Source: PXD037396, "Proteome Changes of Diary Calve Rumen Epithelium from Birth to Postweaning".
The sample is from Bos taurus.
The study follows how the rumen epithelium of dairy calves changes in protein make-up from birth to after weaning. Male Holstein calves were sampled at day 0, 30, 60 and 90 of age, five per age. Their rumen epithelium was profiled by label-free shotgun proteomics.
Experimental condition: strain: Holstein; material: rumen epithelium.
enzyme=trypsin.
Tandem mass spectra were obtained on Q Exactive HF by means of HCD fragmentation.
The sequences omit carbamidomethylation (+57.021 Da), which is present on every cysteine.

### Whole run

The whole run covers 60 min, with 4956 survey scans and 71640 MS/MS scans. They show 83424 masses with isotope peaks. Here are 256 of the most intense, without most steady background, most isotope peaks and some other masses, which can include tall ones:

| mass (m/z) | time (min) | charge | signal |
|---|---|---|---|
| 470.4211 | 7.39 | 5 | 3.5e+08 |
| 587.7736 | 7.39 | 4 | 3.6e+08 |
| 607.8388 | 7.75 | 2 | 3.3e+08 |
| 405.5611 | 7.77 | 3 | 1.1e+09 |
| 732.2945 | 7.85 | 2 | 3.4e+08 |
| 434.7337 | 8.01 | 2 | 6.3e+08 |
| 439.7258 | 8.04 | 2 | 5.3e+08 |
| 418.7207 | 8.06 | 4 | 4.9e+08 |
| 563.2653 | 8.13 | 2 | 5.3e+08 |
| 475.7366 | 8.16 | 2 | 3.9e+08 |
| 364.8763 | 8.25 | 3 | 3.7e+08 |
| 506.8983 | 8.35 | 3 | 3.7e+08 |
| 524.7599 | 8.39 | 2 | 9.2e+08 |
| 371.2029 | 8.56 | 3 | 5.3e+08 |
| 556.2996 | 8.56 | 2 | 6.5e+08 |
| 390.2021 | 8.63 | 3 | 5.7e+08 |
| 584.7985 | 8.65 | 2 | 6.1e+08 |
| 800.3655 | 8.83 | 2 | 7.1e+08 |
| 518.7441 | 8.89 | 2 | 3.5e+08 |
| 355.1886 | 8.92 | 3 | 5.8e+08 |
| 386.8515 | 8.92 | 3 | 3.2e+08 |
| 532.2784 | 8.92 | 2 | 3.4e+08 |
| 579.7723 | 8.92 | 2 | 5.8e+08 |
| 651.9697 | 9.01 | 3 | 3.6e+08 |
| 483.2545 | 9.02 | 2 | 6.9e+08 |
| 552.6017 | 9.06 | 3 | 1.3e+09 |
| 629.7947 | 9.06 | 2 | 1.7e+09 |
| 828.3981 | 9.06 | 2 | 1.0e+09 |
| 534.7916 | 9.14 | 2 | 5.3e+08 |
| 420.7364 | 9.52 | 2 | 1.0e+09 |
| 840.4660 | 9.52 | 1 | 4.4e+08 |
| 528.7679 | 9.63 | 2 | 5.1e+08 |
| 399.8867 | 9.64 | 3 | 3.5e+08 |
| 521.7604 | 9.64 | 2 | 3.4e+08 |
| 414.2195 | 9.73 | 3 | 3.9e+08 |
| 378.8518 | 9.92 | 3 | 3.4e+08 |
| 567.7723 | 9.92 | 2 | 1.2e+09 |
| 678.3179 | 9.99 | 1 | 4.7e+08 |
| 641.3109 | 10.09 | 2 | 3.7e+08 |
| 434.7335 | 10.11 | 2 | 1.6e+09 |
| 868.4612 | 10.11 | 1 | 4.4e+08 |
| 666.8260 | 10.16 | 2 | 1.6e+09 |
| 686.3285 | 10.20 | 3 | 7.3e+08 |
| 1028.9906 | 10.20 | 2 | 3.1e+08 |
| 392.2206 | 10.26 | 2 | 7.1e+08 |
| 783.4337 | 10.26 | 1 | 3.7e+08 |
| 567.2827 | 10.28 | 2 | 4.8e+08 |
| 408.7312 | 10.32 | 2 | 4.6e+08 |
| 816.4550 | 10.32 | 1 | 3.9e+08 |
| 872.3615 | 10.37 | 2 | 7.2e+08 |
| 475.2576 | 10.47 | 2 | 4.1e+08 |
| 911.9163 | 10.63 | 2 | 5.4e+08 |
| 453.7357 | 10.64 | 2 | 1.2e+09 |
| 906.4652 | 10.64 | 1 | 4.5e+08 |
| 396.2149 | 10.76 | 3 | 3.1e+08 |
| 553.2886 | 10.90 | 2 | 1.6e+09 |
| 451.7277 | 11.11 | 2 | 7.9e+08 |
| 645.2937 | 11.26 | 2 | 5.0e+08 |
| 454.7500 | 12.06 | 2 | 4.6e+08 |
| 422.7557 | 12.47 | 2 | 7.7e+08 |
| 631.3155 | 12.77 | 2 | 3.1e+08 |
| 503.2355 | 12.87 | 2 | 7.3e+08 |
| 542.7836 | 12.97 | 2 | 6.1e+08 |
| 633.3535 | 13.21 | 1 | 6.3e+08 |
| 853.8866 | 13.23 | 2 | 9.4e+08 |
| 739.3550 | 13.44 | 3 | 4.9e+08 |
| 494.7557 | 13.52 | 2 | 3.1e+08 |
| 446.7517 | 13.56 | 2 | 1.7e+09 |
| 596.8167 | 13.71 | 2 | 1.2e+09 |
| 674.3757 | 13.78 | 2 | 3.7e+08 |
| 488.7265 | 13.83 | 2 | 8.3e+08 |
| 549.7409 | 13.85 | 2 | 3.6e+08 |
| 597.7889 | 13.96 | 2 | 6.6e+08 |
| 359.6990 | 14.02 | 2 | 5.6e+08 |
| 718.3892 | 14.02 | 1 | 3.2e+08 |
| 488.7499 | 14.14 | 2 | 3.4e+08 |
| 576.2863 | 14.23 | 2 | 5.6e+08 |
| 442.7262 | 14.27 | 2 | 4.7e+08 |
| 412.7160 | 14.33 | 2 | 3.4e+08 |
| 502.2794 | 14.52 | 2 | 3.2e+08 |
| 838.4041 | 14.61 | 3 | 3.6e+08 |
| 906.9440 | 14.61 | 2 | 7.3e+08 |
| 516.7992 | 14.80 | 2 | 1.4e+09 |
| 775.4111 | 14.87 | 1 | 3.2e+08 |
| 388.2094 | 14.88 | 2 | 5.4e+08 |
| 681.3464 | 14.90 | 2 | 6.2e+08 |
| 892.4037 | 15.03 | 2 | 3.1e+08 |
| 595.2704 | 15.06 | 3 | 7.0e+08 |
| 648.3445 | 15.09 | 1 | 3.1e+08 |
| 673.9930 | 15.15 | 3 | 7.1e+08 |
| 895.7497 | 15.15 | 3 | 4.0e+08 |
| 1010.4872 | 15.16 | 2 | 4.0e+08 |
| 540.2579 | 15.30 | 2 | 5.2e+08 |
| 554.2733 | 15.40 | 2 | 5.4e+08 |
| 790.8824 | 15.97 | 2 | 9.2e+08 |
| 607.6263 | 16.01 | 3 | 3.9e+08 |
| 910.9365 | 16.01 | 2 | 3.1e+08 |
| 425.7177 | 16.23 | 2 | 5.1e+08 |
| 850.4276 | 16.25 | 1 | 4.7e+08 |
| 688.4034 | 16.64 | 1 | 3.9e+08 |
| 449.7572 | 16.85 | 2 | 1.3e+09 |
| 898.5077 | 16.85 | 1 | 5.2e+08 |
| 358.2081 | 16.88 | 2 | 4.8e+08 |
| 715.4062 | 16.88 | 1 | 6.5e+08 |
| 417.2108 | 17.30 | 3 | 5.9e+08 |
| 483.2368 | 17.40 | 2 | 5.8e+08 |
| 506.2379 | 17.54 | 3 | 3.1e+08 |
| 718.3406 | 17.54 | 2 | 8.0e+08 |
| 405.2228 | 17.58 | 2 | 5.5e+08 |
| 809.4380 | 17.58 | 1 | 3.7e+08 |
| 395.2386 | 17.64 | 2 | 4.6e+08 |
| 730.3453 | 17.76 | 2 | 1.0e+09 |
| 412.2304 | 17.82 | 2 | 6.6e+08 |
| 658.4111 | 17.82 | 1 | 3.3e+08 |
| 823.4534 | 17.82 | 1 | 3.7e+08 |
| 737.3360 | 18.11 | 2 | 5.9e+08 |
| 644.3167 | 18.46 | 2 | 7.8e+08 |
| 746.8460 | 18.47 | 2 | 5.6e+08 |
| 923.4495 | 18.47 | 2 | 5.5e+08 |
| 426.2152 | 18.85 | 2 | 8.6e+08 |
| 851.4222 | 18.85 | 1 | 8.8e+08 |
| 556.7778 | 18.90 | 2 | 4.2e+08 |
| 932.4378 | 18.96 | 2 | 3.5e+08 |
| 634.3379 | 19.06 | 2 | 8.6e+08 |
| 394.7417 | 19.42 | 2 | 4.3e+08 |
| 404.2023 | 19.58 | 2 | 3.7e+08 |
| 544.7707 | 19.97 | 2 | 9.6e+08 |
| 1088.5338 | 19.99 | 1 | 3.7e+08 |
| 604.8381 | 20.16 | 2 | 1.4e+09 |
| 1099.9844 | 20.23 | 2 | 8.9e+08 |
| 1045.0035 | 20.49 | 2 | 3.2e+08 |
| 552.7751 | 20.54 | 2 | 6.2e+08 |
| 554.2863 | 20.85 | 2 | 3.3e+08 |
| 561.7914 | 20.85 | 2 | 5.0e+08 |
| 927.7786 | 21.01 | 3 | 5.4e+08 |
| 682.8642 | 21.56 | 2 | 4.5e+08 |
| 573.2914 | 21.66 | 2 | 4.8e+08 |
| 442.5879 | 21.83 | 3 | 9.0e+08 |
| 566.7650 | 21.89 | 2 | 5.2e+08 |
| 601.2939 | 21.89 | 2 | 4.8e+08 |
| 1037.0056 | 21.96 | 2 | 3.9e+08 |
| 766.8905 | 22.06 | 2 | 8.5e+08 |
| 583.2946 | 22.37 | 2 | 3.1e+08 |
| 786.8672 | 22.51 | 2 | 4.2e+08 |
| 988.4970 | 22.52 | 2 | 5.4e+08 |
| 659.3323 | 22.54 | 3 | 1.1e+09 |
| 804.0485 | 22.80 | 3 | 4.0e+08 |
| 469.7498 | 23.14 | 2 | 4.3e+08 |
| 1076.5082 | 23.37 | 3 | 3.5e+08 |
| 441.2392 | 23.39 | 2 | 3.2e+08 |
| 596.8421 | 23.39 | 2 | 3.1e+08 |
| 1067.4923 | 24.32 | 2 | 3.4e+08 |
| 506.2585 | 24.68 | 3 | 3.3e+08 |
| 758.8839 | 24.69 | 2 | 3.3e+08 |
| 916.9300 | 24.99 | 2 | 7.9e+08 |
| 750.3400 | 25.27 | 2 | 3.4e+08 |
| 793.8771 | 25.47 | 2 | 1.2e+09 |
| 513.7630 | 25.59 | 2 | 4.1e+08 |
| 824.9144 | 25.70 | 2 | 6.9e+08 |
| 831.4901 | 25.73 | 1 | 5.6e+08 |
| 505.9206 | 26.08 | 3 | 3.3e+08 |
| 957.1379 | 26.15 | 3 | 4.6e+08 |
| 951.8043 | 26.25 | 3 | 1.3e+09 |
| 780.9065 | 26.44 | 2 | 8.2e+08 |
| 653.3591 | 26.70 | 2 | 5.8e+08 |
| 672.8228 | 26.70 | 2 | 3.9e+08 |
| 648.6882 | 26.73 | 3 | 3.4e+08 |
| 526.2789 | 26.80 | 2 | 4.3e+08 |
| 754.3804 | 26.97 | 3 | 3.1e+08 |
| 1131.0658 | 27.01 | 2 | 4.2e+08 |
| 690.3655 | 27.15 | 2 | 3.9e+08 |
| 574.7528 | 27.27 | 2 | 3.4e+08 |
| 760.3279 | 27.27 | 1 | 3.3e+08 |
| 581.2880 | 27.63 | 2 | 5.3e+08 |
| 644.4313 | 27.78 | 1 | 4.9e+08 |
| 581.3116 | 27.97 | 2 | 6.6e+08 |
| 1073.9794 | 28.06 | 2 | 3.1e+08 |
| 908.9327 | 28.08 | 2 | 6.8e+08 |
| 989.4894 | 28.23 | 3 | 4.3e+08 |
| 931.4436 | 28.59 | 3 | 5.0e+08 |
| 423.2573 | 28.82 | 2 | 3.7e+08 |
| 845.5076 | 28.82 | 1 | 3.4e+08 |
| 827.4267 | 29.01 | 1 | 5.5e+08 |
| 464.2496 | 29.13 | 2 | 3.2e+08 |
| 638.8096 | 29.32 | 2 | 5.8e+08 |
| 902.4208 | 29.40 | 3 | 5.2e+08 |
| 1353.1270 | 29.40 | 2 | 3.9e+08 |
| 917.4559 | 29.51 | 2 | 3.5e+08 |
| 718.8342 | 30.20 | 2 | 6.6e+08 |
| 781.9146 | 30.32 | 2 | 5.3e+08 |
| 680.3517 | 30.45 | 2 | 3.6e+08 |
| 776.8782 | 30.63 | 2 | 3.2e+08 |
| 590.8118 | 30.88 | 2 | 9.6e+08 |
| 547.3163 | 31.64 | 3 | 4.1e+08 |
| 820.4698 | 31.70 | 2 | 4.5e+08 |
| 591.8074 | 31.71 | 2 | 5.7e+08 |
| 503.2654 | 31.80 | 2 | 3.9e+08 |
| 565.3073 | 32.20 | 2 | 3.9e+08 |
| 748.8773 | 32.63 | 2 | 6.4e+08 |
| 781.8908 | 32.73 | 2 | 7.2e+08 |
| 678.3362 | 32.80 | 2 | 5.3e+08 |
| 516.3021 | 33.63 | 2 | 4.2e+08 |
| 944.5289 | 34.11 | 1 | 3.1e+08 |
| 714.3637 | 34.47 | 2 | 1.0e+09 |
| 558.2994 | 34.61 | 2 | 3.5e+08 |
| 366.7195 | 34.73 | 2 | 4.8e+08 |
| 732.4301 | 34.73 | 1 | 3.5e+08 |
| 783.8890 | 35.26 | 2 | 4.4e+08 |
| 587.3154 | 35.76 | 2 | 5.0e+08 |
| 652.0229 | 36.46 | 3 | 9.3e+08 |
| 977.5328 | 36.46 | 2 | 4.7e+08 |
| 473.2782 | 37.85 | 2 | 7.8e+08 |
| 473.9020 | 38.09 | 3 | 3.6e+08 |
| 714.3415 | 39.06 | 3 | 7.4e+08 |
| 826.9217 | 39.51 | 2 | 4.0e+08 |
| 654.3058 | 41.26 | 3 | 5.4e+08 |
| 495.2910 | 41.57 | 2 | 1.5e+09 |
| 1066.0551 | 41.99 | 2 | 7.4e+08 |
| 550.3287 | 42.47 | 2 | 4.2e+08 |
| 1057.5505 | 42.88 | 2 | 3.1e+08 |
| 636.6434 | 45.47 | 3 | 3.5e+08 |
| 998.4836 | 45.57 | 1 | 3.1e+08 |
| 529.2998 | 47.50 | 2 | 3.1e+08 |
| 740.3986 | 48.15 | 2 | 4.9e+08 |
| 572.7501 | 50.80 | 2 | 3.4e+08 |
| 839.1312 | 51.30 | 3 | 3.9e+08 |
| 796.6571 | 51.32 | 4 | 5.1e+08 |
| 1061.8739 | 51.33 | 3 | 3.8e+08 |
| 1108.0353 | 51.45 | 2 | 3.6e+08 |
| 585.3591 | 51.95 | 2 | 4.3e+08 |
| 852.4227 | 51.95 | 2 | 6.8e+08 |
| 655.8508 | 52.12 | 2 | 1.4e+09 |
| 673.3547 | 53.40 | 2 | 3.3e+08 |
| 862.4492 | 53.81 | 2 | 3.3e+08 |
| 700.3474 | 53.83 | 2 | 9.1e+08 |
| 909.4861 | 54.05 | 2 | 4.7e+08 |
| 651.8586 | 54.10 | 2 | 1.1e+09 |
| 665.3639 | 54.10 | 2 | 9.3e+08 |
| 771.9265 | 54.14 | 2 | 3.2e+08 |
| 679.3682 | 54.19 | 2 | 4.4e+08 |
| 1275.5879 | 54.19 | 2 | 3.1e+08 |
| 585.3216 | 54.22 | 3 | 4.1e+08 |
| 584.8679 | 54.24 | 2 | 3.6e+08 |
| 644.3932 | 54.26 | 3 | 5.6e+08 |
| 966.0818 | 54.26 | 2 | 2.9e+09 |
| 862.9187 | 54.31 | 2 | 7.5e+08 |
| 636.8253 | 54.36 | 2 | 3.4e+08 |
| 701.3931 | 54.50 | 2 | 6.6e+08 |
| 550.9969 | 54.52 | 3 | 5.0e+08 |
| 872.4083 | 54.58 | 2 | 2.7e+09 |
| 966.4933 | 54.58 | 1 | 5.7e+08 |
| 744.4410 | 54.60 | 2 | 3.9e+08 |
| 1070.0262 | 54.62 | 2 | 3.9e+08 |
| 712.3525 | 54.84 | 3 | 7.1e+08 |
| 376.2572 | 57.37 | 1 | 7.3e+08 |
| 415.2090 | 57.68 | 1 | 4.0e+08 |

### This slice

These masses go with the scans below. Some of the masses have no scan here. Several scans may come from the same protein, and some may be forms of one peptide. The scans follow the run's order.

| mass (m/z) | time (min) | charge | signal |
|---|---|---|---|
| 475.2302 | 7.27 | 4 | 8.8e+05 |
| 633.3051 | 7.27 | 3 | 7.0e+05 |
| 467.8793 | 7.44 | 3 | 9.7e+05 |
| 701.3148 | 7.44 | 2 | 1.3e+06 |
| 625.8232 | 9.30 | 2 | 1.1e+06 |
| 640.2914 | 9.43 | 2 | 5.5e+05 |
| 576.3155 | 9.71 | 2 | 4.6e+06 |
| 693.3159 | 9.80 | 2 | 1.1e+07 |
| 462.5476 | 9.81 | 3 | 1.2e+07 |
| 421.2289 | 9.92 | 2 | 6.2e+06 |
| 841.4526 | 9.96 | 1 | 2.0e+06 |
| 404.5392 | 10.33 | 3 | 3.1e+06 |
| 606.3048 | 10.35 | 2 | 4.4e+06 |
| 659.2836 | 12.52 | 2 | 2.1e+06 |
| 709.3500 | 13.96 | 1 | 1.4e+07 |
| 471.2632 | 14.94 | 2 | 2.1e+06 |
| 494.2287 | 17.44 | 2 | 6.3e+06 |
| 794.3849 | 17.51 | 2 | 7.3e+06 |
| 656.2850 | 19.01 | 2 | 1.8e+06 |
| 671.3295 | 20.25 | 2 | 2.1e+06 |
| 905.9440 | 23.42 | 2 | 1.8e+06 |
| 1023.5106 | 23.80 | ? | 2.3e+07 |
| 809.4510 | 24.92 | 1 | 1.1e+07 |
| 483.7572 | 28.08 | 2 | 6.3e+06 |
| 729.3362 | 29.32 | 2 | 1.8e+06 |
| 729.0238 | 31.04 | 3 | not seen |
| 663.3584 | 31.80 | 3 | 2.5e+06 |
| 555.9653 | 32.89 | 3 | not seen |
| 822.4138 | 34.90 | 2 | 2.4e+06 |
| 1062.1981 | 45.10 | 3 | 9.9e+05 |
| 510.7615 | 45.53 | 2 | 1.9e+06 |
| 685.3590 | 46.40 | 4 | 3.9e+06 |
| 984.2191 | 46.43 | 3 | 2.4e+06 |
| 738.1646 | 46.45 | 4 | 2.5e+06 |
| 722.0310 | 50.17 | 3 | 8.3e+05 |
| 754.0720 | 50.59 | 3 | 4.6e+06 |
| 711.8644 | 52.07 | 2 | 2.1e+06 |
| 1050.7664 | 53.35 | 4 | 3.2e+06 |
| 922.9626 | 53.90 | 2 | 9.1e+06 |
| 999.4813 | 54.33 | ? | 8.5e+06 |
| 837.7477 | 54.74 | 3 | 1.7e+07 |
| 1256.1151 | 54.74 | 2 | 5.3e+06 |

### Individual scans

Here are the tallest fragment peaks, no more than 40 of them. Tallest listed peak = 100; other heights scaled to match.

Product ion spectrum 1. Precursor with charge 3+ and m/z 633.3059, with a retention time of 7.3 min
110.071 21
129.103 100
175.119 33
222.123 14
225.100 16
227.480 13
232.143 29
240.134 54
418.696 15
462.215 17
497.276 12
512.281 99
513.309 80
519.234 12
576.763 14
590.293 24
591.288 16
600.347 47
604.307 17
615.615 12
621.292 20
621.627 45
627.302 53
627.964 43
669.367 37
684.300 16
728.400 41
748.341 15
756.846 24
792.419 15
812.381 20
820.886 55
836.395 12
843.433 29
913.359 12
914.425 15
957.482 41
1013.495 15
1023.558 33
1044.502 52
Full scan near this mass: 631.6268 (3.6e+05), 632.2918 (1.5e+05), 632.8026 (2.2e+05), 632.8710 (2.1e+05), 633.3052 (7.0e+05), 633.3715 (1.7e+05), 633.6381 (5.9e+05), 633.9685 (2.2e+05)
Labelled peaks: y1+ 175.119, y4+ 513.309, y5+ 600.347, y6+ 728.400, y7+ 843.433, y8+ 957.482, y9+ 1044.502, y10++ 591.288, y13++ 756.846, y14++ 820.886, y15+++ 590.293, y14-NH3++ 812.381, b2-H2O+ 240.134, b4-H2O+ 497.276, b7-H2O+ 836.395, b7-H2O++ 418.696, b8-H2O++ 462.215, b9-H2O++ 519.234, b12-H2O++ 684.300, precursor-H2O+++ 627.302, int(SH) 225.100, Imm-H 110.071
Rank 1: EKKEDSHSNDQSPQIR
Probability: 0.99

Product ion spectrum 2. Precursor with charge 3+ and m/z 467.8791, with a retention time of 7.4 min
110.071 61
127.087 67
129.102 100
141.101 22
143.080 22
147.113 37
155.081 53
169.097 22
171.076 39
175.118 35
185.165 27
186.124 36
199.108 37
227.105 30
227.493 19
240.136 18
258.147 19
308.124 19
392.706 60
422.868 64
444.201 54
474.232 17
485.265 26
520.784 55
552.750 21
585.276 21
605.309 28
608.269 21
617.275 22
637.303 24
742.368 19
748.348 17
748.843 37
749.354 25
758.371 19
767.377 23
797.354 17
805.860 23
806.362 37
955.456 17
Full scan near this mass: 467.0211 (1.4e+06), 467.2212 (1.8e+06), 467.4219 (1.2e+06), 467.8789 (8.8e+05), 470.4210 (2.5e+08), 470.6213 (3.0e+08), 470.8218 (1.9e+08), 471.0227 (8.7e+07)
Labelled peaks: y1+ 147.113, y5+ 605.309, y6+ 742.368, y9++ 552.750, y10++ 617.275, y11+++ 444.201, b2+ 169.097, y1-H2O+ 129.102, y2-NH3+ 258.147, y10-CH4SO++ 585.276, y10-H2O++ 608.269, a2+ 141.101, Imm-H 110.071
Rank 1: APENTM[Oxidation]HAMQQK
Probability: 0.90

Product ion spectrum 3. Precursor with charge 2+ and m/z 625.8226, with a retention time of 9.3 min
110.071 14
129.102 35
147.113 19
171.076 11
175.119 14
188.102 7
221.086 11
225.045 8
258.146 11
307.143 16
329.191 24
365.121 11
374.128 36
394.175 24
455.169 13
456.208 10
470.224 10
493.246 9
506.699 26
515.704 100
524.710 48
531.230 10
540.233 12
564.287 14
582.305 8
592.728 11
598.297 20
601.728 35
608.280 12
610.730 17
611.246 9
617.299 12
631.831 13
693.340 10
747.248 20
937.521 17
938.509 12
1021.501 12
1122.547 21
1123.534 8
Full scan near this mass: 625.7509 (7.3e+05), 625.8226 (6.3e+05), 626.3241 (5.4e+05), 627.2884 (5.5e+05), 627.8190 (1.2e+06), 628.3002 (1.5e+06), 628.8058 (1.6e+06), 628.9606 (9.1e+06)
Labelled peaks: y1+ 147.113, y2+ 307.143, y3+ 394.175, y4+ 493.246, y5+ 564.287, y9+ 1021.501, y10+ 1122.547, y1-H2O+ 129.102, b4-NH3+ 456.208
Rank 1: KTENTIAVSCK
Probability: 0.99

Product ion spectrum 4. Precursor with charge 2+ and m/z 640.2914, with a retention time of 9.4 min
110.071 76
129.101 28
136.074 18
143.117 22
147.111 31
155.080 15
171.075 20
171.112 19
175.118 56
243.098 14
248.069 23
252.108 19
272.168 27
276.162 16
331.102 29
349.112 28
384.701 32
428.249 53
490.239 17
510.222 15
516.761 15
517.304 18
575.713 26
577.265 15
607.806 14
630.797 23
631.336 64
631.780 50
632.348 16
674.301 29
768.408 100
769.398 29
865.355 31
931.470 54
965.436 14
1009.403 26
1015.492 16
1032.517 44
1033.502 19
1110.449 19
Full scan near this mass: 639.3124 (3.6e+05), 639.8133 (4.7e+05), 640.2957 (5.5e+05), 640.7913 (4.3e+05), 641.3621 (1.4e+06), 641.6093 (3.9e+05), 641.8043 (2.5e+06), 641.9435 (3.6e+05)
Labelled peaks: y1+ 175.118, y2+ 276.162, y4+ 517.304, y6+ 768.408, y7+ 931.470, y8+ 1032.517, y8++ 516.761, b2+ 248.069, b3+ 349.112, y8-NH3+ 1015.492, b3-H2O+ 331.102, precursor-NH3++ 631.780, int(HN) 252.108, Imm-H 110.071, Imm-Y 136.074
Rank 1: CSTYHNQLTR
Probability: 0.99

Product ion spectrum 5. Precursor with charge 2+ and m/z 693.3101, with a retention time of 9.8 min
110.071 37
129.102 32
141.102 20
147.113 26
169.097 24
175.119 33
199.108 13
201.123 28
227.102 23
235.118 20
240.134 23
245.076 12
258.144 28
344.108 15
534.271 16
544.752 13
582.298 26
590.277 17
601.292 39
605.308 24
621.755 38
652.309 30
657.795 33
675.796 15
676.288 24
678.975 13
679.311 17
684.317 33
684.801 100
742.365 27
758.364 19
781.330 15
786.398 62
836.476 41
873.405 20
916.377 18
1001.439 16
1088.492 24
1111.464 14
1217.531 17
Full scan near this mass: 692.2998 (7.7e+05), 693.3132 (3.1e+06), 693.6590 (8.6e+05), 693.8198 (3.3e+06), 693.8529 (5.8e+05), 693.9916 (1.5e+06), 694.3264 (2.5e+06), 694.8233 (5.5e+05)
Compared with scan 2, this peptide measures about 16.01 Da lighter. Shared peaks include that scan's b2+, y1+, y5+ and y6+. Moved by the same mass, divided by the ion's charge: that scan's y9++ to 544.752.
Labelled peaks: y1+ 147.113, y4+ 534.271, y5+ 605.308, y6+ 742.365, y7+ 873.405, y9+ 1088.492, y9++ 544.752, y10+ 1217.531, y11++ 657.795, b2+ 169.097, b7+ 781.330, b10+ 1111.464, y1-H2O+ 129.102, y2-NH3+ 258.144, a2+ 141.102, precursor-H2O++ 684.317, precursor-NH3++ 684.801, int(PE-CO) 199.108, int(PE) 227.102, Imm-H 110.071
Rank 1: APENTMHAMQQK
Probability: 0.90

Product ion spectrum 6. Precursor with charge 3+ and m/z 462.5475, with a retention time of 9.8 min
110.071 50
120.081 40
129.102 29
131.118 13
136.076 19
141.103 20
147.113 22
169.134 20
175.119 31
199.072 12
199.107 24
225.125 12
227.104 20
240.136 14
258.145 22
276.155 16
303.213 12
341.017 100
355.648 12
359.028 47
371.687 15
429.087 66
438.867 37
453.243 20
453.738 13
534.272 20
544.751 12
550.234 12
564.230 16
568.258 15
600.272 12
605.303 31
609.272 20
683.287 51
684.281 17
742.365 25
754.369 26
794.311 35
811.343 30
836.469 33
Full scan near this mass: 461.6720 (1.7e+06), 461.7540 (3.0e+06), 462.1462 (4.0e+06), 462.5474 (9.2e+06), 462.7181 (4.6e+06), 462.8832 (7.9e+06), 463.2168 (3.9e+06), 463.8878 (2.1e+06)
Same neutral mass as scan 5, in a different charge state and at about the same time. Recurring here: that scan's y1+, y4+, y5+, y6+ and y9++.
Labelled peaks: y1+ 147.113, y4+ 534.272, y5+ 605.303, y6+ 742.365, y6++ 371.687, y9++ 544.751, y10++ 609.272, y11+++ 438.867, y1-H2O+ 129.102, y2-NH3+ 258.145, y10-H2O++ 600.272, a2+ 141.103, Imm-H 110.071
Rank 1: APENTMHAMQQK
Probability: 0.99

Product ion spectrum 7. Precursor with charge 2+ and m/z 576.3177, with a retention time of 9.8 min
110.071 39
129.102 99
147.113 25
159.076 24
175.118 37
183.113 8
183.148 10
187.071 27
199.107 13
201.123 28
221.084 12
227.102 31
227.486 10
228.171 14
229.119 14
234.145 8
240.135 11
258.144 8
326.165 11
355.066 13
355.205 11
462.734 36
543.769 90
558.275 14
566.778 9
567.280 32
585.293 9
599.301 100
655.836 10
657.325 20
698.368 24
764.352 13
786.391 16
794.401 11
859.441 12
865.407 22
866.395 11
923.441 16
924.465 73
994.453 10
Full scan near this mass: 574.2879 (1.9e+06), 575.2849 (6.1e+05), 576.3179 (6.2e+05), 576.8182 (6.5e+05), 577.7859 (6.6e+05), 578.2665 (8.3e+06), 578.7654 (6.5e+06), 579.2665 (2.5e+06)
Labelled peaks: y1+ 147.113, y5+ 599.301, y6+ 698.368, y8+ 924.465, y8++ 462.734, b2+ 228.171, y1-H2O+ 129.102, y2-H2O+ 258.144, b8-NH3+ 859.441
Rank 1: VKPEVPPEEK
Probability: 0.90

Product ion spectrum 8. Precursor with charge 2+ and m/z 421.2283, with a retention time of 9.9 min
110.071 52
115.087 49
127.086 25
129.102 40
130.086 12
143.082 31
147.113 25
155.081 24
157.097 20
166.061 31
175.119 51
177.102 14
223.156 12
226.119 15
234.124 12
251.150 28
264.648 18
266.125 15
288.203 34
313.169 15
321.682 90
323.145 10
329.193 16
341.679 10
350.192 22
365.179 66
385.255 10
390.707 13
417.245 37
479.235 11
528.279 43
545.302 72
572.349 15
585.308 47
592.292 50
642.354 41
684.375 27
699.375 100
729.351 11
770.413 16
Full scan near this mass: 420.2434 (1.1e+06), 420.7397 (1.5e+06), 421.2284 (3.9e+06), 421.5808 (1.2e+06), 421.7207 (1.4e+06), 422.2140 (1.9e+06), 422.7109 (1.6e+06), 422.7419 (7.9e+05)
Labelled peaks: y1+ 175.119, y2+ 288.203, y3+ 417.245, y4+ 545.302, y5+ 642.354, y5++ 321.682, y6+ 699.375, y6++ 350.192, y7+ 770.413, b2+ 143.082, y4-NH3+ 528.279, y5-NH3++ 313.169, y6-NH3++ 341.679, a2+ 115.087, int(GP-CO) 127.086, int(GP) 155.081, int(PQ) 226.119
Rank 1: AAGPQEIR
Probability: 0.99

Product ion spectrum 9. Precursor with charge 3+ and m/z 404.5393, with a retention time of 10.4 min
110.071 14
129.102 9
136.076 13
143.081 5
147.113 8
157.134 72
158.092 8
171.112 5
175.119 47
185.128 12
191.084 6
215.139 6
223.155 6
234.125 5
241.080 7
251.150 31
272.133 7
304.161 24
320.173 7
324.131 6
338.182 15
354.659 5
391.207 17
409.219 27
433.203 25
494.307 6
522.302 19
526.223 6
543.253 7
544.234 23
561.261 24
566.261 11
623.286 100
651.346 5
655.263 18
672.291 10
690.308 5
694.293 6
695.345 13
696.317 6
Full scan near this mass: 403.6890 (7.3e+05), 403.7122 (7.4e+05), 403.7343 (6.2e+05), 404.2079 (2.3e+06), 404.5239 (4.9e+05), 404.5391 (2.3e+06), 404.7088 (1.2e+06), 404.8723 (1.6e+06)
Labelled peaks: y1+ 175.119, y2+ 304.161, y3+ 433.203, y4+ 561.261, y5+ 690.308, b2+ 251.150, b3+ 338.182, b4+ 409.219, b5+ 522.302, b6+ 651.346, y1-NH3+ 158.092, y4-H2O+ 543.253, y4-NH3+ 544.234, y4-H2O++ 272.133, y5-H2O+ 672.291, b3-H2O+ 320.173, b4-H2O+ 391.207, a2+ 223.155, a5+ 494.307, int(AL-CO) 157.134, int(AL) 185.128, Imm-H 110.071
Rank 1: LHSALEQEER
Probability: 0.99

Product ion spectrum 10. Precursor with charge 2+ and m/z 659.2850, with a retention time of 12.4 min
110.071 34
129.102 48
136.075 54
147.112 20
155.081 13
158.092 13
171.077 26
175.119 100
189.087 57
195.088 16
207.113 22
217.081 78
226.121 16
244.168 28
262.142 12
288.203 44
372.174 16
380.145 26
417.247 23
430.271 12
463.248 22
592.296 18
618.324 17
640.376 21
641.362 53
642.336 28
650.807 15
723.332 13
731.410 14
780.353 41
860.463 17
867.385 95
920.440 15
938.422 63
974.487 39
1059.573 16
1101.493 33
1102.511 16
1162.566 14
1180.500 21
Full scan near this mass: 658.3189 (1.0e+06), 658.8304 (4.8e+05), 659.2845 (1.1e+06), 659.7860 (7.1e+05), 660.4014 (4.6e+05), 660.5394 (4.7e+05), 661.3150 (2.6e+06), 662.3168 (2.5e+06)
Labelled peaks: y1+ 147.112, y5+ 463.248, y6+ 592.296, y7+ 723.332, y8+ 780.353, y9+ 867.385, y10+ 938.422, y11+ 1101.493, b2+ 217.081, b3+ 380.145, y1-H2O+ 129.102, a2+ 189.087, Imm-Y 136.075
Rank 1: SEYASGMETGGTK
Probability: 0.99

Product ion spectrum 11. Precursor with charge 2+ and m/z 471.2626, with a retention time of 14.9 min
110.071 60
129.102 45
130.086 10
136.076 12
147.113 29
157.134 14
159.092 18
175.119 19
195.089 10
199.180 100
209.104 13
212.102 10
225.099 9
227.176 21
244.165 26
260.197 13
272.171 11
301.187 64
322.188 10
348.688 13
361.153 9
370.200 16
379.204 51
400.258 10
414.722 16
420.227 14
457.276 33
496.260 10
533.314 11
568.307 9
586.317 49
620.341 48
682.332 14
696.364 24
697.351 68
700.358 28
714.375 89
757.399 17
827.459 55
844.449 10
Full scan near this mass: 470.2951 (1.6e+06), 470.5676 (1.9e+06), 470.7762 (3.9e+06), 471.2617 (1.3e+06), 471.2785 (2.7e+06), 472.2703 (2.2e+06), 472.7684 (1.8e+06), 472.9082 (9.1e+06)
Labelled peaks: y1+ 147.113, y2+ 260.197, y3+ 420.227, y4+ 533.314, y5+ 620.341, y6+ 757.399, y6++ 379.204, y7++ 414.722, b3+ 322.188, b6+ 682.332, y1-H2O+ 129.102, y1-NH3+ 130.086, y6-H2O++ 370.200, a2+ 157.134, int(SIC) 361.153, Imm-H 110.071
Rank 1: LAHSICLK
Probability: 0.99
Probable co-eluting peptide: ILQEGVGPK (2+), giving b2+ 227.176, y2+ 244.165, y3+ 301.187, y4+ 400.258, y5+ 457.276, y6+ 586.317, y7+ 714.375, y8+ 827.459

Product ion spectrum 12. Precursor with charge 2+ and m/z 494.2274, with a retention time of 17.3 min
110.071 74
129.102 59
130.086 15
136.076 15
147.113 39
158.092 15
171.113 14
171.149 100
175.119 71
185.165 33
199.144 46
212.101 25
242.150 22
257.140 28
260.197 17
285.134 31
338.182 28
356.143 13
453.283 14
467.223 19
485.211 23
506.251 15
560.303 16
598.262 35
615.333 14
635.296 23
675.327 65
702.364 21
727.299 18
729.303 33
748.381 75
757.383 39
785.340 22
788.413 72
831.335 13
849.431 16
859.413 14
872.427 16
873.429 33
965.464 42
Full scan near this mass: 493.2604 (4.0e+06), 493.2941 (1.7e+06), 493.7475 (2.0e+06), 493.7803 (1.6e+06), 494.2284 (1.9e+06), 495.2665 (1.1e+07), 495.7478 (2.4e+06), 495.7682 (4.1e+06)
Labelled peaks: y1+ 175.119, y2+ 338.182, y3+ 467.223, y6+ 872.427, y1-NH3+ 158.092, precursor-H2O++ 485.211, Imm-Y 136.076
Rank 1: DEYLEYR
Probability: 0.90

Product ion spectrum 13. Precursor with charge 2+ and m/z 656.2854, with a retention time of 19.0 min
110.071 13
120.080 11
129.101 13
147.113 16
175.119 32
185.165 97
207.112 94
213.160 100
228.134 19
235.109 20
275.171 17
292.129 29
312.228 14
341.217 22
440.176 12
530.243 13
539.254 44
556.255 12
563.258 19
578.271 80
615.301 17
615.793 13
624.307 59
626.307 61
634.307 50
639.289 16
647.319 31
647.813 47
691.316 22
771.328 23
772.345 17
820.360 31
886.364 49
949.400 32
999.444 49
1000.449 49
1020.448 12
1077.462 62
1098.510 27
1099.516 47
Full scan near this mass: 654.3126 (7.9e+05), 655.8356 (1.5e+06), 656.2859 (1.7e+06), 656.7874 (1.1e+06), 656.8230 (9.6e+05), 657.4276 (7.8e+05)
Labelled peaks: y1+ 175.119, y4+ 563.258, y5+ 691.316, y6+ 820.360, y7+ 949.400, y8+ 1020.448, y9+ 1077.462, b2+ 235.109, b3+ 292.129, a2+ 207.112, Imm-F 120.080
Rank 1: SFGAEEQEVCR
Probability: 0.99

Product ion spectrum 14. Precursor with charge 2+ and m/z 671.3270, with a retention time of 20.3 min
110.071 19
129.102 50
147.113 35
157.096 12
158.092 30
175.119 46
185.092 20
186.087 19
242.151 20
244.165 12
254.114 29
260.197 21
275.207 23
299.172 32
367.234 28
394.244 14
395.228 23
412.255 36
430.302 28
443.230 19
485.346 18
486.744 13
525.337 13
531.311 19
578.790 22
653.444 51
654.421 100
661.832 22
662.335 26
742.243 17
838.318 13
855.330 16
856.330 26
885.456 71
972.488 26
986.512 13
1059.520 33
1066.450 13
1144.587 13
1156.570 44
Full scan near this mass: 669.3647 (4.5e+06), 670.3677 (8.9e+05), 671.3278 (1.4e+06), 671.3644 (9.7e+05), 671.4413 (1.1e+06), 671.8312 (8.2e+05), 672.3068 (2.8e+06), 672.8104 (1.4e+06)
Labelled peaks: y1+ 175.119, y7+ 885.456, y7++ 443.230, y8+ 972.488, y8++ 486.744, y9+ 1059.520, y10+ 1156.570, y10++ 578.790, b2+ 186.087, a2+ 158.092, Imm-H 110.071
Rank 1: NAPSSPAEYIHR
Probability: 0.85

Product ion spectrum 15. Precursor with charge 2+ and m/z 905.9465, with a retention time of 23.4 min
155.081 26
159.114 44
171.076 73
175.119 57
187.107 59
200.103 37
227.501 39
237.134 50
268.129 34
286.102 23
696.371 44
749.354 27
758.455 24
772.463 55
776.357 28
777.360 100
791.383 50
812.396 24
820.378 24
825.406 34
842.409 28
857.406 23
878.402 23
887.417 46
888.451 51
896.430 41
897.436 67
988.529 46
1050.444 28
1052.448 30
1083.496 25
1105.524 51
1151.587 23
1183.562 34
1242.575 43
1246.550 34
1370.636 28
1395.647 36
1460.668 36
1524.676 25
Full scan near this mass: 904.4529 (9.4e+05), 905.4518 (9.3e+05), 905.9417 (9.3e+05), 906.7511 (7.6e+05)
Labelled peaks: y1+ 175.119, y7+ 749.354, y8+ 878.402, y10+ 1105.524, y11+ 1242.575, y12+ 1370.636, b2+ 200.103, b13-H2O+ 1460.668, precursor-NH3++ 897.436
Rank 1: AQLQQHNLEMVGESAR
Probability: 0.90

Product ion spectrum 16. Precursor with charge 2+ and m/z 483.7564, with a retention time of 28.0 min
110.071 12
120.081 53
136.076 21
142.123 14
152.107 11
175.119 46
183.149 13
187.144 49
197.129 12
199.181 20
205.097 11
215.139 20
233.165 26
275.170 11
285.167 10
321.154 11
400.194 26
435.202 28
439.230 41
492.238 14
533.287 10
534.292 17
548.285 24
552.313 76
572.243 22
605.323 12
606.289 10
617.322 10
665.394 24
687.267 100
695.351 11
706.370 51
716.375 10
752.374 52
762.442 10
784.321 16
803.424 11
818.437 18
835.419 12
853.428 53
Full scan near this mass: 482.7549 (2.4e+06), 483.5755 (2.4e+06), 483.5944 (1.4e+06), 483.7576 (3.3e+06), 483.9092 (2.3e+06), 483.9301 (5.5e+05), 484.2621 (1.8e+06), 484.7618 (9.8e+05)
Labelled peaks: y2+ 275.170, y3+ 435.202, y4+ 548.285, y5+ 695.351, y6+ 752.374, y7+ 853.428, b2+ 215.139, y7-H2O+ 835.419, b2-H2O+ 197.129, a2+ 187.144, Imm-F 120.081
Rank 1: LTGFLCQK
Probability: 0.99

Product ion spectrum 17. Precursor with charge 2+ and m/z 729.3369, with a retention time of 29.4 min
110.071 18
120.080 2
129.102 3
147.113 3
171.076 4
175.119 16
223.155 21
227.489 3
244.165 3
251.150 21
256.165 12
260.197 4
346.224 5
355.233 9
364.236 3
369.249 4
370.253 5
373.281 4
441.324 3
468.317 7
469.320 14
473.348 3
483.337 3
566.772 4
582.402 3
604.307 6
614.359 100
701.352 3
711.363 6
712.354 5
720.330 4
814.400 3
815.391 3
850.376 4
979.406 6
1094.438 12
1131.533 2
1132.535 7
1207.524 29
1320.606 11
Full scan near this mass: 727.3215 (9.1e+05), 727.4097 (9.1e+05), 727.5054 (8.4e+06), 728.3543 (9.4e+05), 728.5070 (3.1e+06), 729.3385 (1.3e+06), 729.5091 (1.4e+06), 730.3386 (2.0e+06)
Labelled peaks: y1+ 175.119, y5+ 604.307, y7+ 850.376, y8+ 979.406, y9+ 1094.438, y10+ 1207.524, y11+ 1320.606, b2+ 251.150, b3+ 364.236, b3-H2O+ 346.224, a2+ 223.155, precursor-H2O++ 720.330, Imm-H 110.071
Rank 1: HLIDEMDLNSDR
Probability: 0.99

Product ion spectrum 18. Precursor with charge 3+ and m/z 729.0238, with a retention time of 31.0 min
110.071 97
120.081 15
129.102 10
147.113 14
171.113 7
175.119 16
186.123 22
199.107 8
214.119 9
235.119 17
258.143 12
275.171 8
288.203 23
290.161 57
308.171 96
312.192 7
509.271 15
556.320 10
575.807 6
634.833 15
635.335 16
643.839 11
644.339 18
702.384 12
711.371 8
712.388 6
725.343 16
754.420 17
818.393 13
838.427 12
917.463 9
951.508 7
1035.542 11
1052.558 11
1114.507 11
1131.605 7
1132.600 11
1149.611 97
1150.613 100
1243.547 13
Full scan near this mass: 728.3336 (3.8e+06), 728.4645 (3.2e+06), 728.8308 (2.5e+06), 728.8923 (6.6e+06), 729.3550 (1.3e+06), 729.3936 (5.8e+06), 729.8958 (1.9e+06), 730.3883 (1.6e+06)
Labelled peaks: y1+ 175.119, y2+ 288.203, y5+ 556.320, y7+ 754.420, Imm-H 110.071, Imm-F 120.081
Rank 1: SFFHQHYLGGQEPTPGNIR
Probability: 0.60

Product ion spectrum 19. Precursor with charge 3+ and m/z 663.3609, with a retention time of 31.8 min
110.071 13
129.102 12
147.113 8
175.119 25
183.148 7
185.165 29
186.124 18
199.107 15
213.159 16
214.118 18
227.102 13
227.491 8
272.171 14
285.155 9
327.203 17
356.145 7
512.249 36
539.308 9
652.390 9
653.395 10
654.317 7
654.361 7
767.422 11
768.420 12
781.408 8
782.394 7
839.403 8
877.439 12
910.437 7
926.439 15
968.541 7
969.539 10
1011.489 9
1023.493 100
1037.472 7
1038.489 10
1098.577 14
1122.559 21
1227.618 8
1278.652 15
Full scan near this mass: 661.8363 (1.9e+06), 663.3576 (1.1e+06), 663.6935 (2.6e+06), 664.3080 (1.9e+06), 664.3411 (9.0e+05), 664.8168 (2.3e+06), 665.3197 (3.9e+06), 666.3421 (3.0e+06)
Labelled peaks: y1+ 175.119, y4+ 539.308, y6+ 782.394, y7+ 839.403, y8+ 926.439, y9+ 1023.493, y9++ 512.249, y10+ 1122.559, y12+ 1278.652, b2+ 213.159, b3+ 327.203, a2+ 185.165, int(VN-CO) 186.124, int(VN) 214.118, int(NVA) 285.155, Imm-H 110.071
Rank 1: IVNVANVGVVPSGQDNIHR
Probability: 0.99

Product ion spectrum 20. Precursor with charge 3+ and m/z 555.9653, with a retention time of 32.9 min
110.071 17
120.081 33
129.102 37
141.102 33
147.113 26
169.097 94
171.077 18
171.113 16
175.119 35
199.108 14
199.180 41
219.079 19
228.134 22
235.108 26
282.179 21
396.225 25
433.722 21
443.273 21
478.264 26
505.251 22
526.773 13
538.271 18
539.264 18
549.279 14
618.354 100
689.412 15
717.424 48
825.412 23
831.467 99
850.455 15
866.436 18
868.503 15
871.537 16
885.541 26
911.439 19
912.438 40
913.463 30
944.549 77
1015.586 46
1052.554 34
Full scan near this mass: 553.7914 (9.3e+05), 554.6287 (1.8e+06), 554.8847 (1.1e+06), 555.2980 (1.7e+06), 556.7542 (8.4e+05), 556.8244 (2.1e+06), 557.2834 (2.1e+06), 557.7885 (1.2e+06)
Labelled peaks: y1+ 147.113, y8++ 478.264, y9+ 1052.554, y9++ 526.773, y1-H2O+ 129.102, b7-NH3+ 825.412, a2+ 199.180, Imm-H 110.071
Rank 1: LLQMQPMQHGEIIK
Probability: 0.60

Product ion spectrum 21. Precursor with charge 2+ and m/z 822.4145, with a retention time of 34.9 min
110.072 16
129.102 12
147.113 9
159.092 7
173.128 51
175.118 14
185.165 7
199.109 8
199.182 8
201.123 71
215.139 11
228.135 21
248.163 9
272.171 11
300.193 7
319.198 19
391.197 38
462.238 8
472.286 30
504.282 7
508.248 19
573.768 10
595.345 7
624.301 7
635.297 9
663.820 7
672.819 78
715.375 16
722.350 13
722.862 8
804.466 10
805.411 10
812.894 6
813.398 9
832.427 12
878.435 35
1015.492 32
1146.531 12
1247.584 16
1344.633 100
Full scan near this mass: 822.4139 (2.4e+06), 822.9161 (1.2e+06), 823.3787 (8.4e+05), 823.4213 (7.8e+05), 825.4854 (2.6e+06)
Labelled peaks: y1+ 175.118, y2+ 272.171, y4+ 472.286, y6+ 715.375, y7+ 878.435, y8+ 1015.492, y8++ 508.248, y9+ 1146.531, y9++ 573.768, y10+ 1247.584, y10++ 624.301, y11+ 1344.633, y11++ 672.819, y12++ 722.350, b2+ 201.123, b3+ 300.193, y11-H2O++ 663.820, a2+ 173.128, precursor-H2O++ 813.398, int(PT) 199.109, Imm-H 110.072
Rank 1: SIVPTMHYQDSLPR
Probability: 0.99

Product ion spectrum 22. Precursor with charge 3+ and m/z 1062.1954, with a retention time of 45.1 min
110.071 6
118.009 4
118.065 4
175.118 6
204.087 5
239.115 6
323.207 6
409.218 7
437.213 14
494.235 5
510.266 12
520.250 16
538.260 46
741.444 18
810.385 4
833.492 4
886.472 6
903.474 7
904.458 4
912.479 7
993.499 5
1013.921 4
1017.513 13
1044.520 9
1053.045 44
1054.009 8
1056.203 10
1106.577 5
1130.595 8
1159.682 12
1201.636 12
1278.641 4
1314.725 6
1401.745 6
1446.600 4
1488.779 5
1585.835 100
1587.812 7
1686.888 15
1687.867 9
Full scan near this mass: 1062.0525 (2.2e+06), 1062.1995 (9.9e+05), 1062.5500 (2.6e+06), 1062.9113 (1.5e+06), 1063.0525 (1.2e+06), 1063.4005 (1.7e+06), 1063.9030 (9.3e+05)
Labelled peaks: y1+ 175.118, y11+ 1159.682, y14++ 741.444, y16++ 833.492, precursor-H2O+++ 1056.203
Rank 1: EEKDKDDQEWESPSPPKPTVFISGVIAR
Probability: 0.60

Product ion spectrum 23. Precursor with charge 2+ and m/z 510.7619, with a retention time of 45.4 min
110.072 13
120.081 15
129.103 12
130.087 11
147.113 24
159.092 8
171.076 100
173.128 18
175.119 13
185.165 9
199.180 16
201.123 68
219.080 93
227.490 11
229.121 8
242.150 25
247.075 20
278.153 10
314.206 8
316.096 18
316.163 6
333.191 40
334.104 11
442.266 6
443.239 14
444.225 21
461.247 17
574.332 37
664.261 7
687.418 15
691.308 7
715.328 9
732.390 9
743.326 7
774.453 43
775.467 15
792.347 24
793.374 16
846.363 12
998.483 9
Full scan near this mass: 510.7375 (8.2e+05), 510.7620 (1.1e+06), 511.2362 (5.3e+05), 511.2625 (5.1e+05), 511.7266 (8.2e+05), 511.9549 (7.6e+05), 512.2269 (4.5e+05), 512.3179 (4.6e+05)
Labelled peaks: y1+ 147.113, y2+ 333.191, y3+ 461.247, y4+ 574.332, y5+ 687.418, y6+ 774.453, b2+ 247.075, b3+ 334.104, y1-H2O+ 129.103, y1-NH3+ 130.087, y2-NH3+ 316.163, y3-H2O+ 443.239, y3-NH3+ 444.225, b3-H2O+ 316.096, a2+ 219.080, int(SI-CO) 173.128, int(SI) 201.123, int(IQ) 242.150, int(SII) 314.206, int(SIIQ) 442.266, Imm-W 159.092
Rank 1: DMSIIQWK
Probability: 0.99

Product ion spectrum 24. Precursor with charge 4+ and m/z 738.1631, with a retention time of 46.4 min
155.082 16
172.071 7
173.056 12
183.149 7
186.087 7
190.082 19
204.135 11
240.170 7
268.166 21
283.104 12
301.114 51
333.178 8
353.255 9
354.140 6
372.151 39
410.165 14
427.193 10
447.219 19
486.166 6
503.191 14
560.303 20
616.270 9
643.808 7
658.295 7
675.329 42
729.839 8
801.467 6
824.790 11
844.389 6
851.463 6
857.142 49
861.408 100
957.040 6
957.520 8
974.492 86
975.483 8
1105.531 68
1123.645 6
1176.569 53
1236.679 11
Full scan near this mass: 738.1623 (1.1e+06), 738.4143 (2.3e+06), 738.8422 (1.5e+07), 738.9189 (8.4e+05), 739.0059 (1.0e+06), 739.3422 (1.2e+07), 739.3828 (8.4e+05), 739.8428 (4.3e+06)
Labelled peaks: y16++ 957.040, y19++ 1123.645, y21++ 1236.679, y21+++ 824.790, y22+++ 857.142, b2+ 155.082, b3+ 268.166, a3+ 240.170
Rank 1: GPILPPESFVVLHRPTQHQILTNLSR
Probability: 0.60
Probable co-eluting peptide: DGQAMLWDLNEGK (2+), giving b2+ 173.056, y2+ 204.135, b3+ 301.114, y3+ 333.178, b4+ 372.151, y4+ 447.219, b5+ 503.191, y5+ 560.303, y6+ 675.329, y7+ 861.408, y8+ 974.492, y9+ 1105.531, y10+ 1176.569

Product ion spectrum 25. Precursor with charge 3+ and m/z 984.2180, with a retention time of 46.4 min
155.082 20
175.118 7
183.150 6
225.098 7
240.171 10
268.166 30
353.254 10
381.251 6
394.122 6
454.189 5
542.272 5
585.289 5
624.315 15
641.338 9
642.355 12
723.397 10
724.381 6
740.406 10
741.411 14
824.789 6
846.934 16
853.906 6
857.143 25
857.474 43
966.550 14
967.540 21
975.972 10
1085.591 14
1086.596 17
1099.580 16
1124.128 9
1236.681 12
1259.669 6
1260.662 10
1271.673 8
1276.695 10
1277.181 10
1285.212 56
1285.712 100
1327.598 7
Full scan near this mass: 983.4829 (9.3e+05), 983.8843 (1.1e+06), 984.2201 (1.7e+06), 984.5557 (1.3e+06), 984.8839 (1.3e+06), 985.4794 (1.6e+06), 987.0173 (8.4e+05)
Labelled peaks: y1+ 175.118, y21++ 1236.681, y22++ 1285.212, b2+ 155.082, b3+ 268.166, b4+ 381.251, b20++ 1124.128, y22-NH3++ 1276.695, a3+ 240.171, a4+ 353.254, y22++ 13C 1285.712
Rank 1: GPILPPESFVVLHRPTQHQILTNLSR at M+1
Probability: 0.60

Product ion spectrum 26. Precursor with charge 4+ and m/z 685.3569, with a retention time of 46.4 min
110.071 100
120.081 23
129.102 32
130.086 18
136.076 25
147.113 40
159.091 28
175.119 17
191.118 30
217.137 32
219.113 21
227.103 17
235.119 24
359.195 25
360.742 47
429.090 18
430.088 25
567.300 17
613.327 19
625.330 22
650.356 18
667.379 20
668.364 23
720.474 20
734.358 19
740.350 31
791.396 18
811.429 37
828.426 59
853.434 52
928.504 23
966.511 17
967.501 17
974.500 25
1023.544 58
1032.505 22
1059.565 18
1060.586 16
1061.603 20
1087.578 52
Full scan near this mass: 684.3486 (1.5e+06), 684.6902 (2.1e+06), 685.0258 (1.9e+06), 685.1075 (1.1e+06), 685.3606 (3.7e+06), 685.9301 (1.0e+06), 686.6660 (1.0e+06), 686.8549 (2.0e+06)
Labelled peaks: y1+ 147.113, y6+ 720.474, y6++ 360.742, y9+ 1061.603, b6+ 650.356, y1-H2O+ 129.102, y1-NH3+ 130.086, b9-H2O+ 967.501, Imm-H 110.071, Imm-F 120.081, Imm-W 159.091
Rank 1: AVTHIQFTSWPDHGVPEDPHLLLK at M+1
Probability: 0.60

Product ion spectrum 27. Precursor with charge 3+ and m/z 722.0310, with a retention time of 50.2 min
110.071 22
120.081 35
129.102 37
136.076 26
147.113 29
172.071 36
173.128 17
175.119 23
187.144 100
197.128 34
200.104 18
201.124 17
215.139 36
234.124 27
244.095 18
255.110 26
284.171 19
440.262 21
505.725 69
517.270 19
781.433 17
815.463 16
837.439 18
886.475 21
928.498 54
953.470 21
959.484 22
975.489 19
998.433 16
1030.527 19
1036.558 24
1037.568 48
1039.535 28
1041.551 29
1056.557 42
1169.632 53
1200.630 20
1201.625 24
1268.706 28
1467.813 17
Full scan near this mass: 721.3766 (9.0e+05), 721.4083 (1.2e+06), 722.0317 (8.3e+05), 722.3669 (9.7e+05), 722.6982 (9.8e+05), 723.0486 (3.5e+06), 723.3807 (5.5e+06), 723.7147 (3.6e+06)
Labelled peaks: y1+ 147.113, y7+ 815.463, y9+ 1041.551, b2+ 215.139, y1-H2O+ 129.102, b2-H2O+ 197.128, a2+ 187.144
Rank 1: TILSNQTVDIPENVDINLK and a calcium ion in place of two protons (+37.947 Da), position not fixed by the fragments
Probability: 0.40

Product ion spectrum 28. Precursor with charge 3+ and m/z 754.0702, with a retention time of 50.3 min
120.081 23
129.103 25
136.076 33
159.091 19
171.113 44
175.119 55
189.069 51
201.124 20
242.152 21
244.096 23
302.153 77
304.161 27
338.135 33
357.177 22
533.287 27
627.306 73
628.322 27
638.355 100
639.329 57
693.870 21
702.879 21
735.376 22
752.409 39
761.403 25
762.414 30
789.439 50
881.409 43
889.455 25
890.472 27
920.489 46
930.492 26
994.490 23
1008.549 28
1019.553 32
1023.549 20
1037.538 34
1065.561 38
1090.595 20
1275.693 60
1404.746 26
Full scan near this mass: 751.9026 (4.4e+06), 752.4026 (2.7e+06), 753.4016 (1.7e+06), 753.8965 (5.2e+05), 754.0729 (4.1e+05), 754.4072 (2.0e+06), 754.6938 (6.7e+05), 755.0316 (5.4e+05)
Labelled peaks: y1+ 175.119, y2+ 304.161, y5+ 627.306, y9+ 1008.549, y10+ 1065.561, y10++ 533.287, y12+ 1275.693, y12++ 638.355, y13+ 1404.746, y13++ 702.879, y14++ 752.409, y17++ 930.492, b2+ 189.069, b3+ 302.153, y13-H2O++ 693.870, int(GL) 171.113, int(DQL) 357.177
Rank 1: MGLVDQLVEPLGPGVKPPEER
Probability: 0.99

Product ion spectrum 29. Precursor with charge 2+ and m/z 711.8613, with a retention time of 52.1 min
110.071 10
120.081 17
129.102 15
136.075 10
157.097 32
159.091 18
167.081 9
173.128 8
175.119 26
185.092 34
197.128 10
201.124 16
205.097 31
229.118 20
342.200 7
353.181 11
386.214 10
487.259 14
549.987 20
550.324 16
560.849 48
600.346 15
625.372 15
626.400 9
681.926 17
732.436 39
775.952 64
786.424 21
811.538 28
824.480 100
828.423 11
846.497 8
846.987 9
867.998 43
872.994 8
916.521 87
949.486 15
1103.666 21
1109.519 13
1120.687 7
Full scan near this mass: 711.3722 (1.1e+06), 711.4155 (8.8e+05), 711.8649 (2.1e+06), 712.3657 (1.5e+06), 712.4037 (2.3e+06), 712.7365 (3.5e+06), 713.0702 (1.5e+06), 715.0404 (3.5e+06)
Labelled peaks: y1+ 175.119, y4+ 386.214, y5+ 487.259, y6+ 600.346, y7+ 786.424, y8+ 949.486, y9+ 1109.519, b2+ 201.124, a2+ 173.128, Imm-Y 136.075, Imm-W 159.091
Rank 1: ISLCYWITPGGR
Probability: 0.99

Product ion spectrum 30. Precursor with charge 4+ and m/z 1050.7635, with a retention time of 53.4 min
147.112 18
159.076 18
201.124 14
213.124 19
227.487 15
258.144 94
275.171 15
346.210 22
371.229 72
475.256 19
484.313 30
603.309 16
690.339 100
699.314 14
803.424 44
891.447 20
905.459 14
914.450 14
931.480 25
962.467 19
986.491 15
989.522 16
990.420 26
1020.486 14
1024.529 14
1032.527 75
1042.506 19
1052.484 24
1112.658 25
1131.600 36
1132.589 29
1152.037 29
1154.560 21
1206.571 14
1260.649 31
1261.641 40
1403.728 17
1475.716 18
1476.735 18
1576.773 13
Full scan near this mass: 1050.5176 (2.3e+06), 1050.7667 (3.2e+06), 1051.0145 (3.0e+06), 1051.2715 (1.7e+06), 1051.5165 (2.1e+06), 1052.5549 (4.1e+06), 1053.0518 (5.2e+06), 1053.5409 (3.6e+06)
Labelled peaks: y1+ 147.112, y2+ 275.171, y3+ 346.210, y4+ 475.256, y5+ 603.309, y6+ 690.339, y7+ 803.424, y8+ 931.480, y9+ 1032.527, y10+ 1131.600, y11+ 1260.649, y13+ 1475.716, y14+ 1576.773, b2+ 159.076, b3+ 258.144, b4+ 371.229, b5+ 484.313, b12+ 1261.641, y8-NH3+ 914.450, int(IS) 201.124
Rank 1: SAVLISTKPGCFIAGADLN[Deamidated]MLNSCTTSQEVTQISQEAQK at M+1
Probability: 0.40
Other possibilities: SAVLISTKPGCFIAGADLNMLNSCTTSQEVTQISQEAQK at M+2 - 0.25; SAVLISTKPGCFIAGADLNMLN[Deamidated]SCTTSQEVTQISQEAQK at M+1 - 0.25

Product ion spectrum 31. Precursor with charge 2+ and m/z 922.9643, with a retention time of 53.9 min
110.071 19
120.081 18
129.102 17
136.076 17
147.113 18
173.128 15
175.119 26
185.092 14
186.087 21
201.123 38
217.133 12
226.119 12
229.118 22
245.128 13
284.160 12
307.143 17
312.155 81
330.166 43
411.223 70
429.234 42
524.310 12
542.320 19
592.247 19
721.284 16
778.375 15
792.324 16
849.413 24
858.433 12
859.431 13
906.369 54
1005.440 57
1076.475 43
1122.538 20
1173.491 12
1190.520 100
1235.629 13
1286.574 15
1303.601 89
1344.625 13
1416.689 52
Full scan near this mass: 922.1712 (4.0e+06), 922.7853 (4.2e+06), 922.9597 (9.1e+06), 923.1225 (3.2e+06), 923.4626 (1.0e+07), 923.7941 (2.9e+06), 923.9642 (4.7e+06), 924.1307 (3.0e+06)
Labelled peaks: y1+ 175.119, y4+ 592.247, y5+ 721.284, y6+ 792.324, y7+ 906.369, y8+ 1005.440, y9+ 1076.475, y10+ 1190.520, y11+ 1303.601, y12+ 1416.689, b2+ 229.118, b3+ 330.166, b4+ 429.234, b5+ 542.320, y10-NH3+ 1173.491, y11-NH3+ 1286.574, b3-H2O+ 312.155, b4-H2O+ 411.223, b5-H2O+ 524.310, a2+ 201.123, int(NA) 186.087
Rank 1: DLTVILNAVNAECQER
Probability: 0.99

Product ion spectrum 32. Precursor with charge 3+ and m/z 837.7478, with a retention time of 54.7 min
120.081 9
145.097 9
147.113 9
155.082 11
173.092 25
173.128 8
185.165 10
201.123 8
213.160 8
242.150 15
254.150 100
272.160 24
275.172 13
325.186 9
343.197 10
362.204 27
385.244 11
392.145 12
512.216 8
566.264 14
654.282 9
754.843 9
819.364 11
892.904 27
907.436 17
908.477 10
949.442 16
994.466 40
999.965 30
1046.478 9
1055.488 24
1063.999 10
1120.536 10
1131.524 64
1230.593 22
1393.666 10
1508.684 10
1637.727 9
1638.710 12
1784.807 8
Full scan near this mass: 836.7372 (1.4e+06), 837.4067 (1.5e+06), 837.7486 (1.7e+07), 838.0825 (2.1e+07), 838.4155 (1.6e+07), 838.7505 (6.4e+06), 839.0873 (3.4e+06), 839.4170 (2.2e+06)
Labelled peaks: y1+ 147.113, y3+ 275.172, y4+ 362.204, y9+ 907.436, y10+ 994.466, y11+ 1131.524, y11++ 566.264, y12+ 1230.593, y13+ 1393.666, y14+ 1508.684, y14++ 754.843, y15+ 1637.727, y15++ 819.364, y16+ 1784.807, y16++ 892.904, y17++ 949.442, y18++ 999.965, y19++ 1063.999, y20++ 1120.536, b2+ 173.092, b3+ 272.160, b4+ 385.244, y2-NH3+ 201.123, y19-NH3++ 1055.488, b2-H2O+ 155.082, b3-H2O+ 254.150, a2+ 145.097, int(VL-CO) 185.165, int(VL) 213.160, int(LQ) 242.150, int(LQT-H2O) 325.186, int(LQT) 343.197, int(FED) 392.145, Imm-F 120.081
Rank 1: ATVLQTLFEDYVHSSEETVSGAK
Probability: 0.99

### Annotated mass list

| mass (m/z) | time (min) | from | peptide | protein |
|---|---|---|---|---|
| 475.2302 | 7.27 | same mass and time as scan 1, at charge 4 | EKKEDSHSNDQSPQIR | EML4 |
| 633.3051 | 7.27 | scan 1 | EKKEDSHSNDQSPQIR | EML4 |
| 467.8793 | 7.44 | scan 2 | APENTM[Oxidation]HAMQQK | ACTN1 |
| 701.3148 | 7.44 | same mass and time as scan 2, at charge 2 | APENTM[Oxidation]HAMQQK | ACTN1 |
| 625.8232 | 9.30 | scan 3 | KTENTIAVSCK | PTPRC |
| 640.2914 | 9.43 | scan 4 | CSTYHNQLTR | CPT2 |
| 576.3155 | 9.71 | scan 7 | VKPEVPPEEK | PCOLCE |
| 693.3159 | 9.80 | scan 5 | APENTMHAMQQK | ACTN1 |
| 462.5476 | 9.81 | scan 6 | APENTMHAMQQK | ACTN1 |
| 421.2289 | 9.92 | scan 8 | AAGPQEIR | DDX31 |
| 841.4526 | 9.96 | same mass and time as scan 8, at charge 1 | AAGPQEIR | DDX31 |
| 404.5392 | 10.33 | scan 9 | LHSALEQEER | DDX31 |
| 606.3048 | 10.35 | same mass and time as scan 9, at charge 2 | LHSALEQEER | DDX31 |
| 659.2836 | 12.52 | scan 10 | SEYASGMETGGTK | DDX31 |
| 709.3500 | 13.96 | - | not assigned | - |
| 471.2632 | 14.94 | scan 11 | LAHSICLK | CD34 |
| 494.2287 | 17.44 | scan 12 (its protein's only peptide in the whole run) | DEYLEYR | Melanoma antigen family B-like (A0AAA9SZY3) (rests on one peptide) |
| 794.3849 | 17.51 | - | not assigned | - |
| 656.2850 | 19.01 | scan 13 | SFGAEEQEVCR | TAP2 |
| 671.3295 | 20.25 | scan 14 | NAPSSPAEYIHR | DDX31 |
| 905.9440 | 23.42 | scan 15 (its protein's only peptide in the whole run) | AQLQQHNLEMVGESAR | USF2 (rests on one peptide) |
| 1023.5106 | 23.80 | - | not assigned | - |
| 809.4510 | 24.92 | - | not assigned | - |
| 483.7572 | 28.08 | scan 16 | LTGFLCQK | CD34 |
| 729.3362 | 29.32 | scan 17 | HLIDEMDLNSDR | RCN2 |
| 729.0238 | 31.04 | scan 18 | SFFHQHYLGGQEPTPGNIR (uncertain) | BAG6, if the peptide is right |
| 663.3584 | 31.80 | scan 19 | IVNVANVGVVPSGQDNIHR | AP3B1 |
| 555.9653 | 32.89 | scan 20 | LLQMQPMQHGEIIK (uncertain) | AP3B1, if the peptide is right |
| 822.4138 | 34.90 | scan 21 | SIVPTMHYQDSLPR | CPT2 |
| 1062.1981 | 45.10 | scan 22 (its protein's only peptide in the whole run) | EEKDKDDQEWESPSPPKPTVFISGVIAR (uncertain) | DAP, if the peptide is right (rests on one peptide) |
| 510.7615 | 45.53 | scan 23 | DMSIIQWK | EML4 |
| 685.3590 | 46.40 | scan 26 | AVTHIQFTSWPDHGVPEDPHLLLK at M+1 (uncertain) | PTPRC, if the peptide is right |
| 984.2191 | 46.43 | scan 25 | GPILPPESFVVLHRPTQHQILTNLSR at M+1 (uncertain) | PCOLCE, if the peptide is right |
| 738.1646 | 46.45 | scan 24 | GPILPPESFVVLHRPTQHQILTNLSR (uncertain) | PCOLCE, if the peptide is right |
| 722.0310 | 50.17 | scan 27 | TILSNQTVDIPENVDINLK with a calcium ion in place of two protons (+37.947 Da) (unlocalised) (only a guess) | RPL9, if the peptide is right |
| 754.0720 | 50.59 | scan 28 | MGLVDQLVEPLGPGVKPPEER | HADHA |
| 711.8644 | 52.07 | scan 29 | ISLCYWITPGGR | PTPRC |
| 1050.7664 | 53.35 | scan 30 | SAVLISTKPGCFIAGADLN[Deamidated]MLNSCTTSQEVTQISQEAQK at M+1 (uncertain) | HADHA |
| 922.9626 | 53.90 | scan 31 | DLTVILNAVNAECQER | DDX31 |
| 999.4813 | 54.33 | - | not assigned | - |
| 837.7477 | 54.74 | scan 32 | ATVLQTLFEDYVHSSEETVSGAK | DDX31 |
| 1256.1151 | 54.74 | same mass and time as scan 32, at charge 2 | ATVLQTLFEDYVHSSEETVSGAK | DDX31 |

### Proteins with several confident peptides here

- Scans 1 and 23: 2 peptides of Echinoderm microtubule-associated protein-like 4 (EML4, A0AAA9S0H3). These scans cover residues 144-159 and 884-891 of its 1009 residues.
- Scans 3 and 29: 2 peptides of Receptor-type tyrosine-protein phosphatase C (PTPRC, A0AAA9S9Q3). These scans cover residues 451-462 and 525-535 of its 1334 residues. Scan 26 may belong here too.
- Scans 4 and 21: 2 peptides of Carnitine O-palmitoyltransferase 2, mitochondrial (CPT2, Q2KJB7). These scans cover residues 38-51 and 535-544 of its 658 residues.
- Scans 8, 9, 10, 14, 31 and 32: 6 peptides of ATP-dependent RNA helicase (DDX31, A0AAA9RRF7). These scans cover residues 303-318, 460-469, 506-517, 582-589, 592-614 and 692-704 of its 736 residues.
- Scans 11 and 16: 2 peptides of CD34 (CD34, Q9XS61). These scans cover residues 188-195 and 213-220 of its 382 residues.
- Scans 28 and 30: 2 peptides of Trifunctional enzyme subunit alpha, mitochondrial (HADHA, Q3SZ00). These scans cover residues 87-125 and 215-235 of its 763 residues.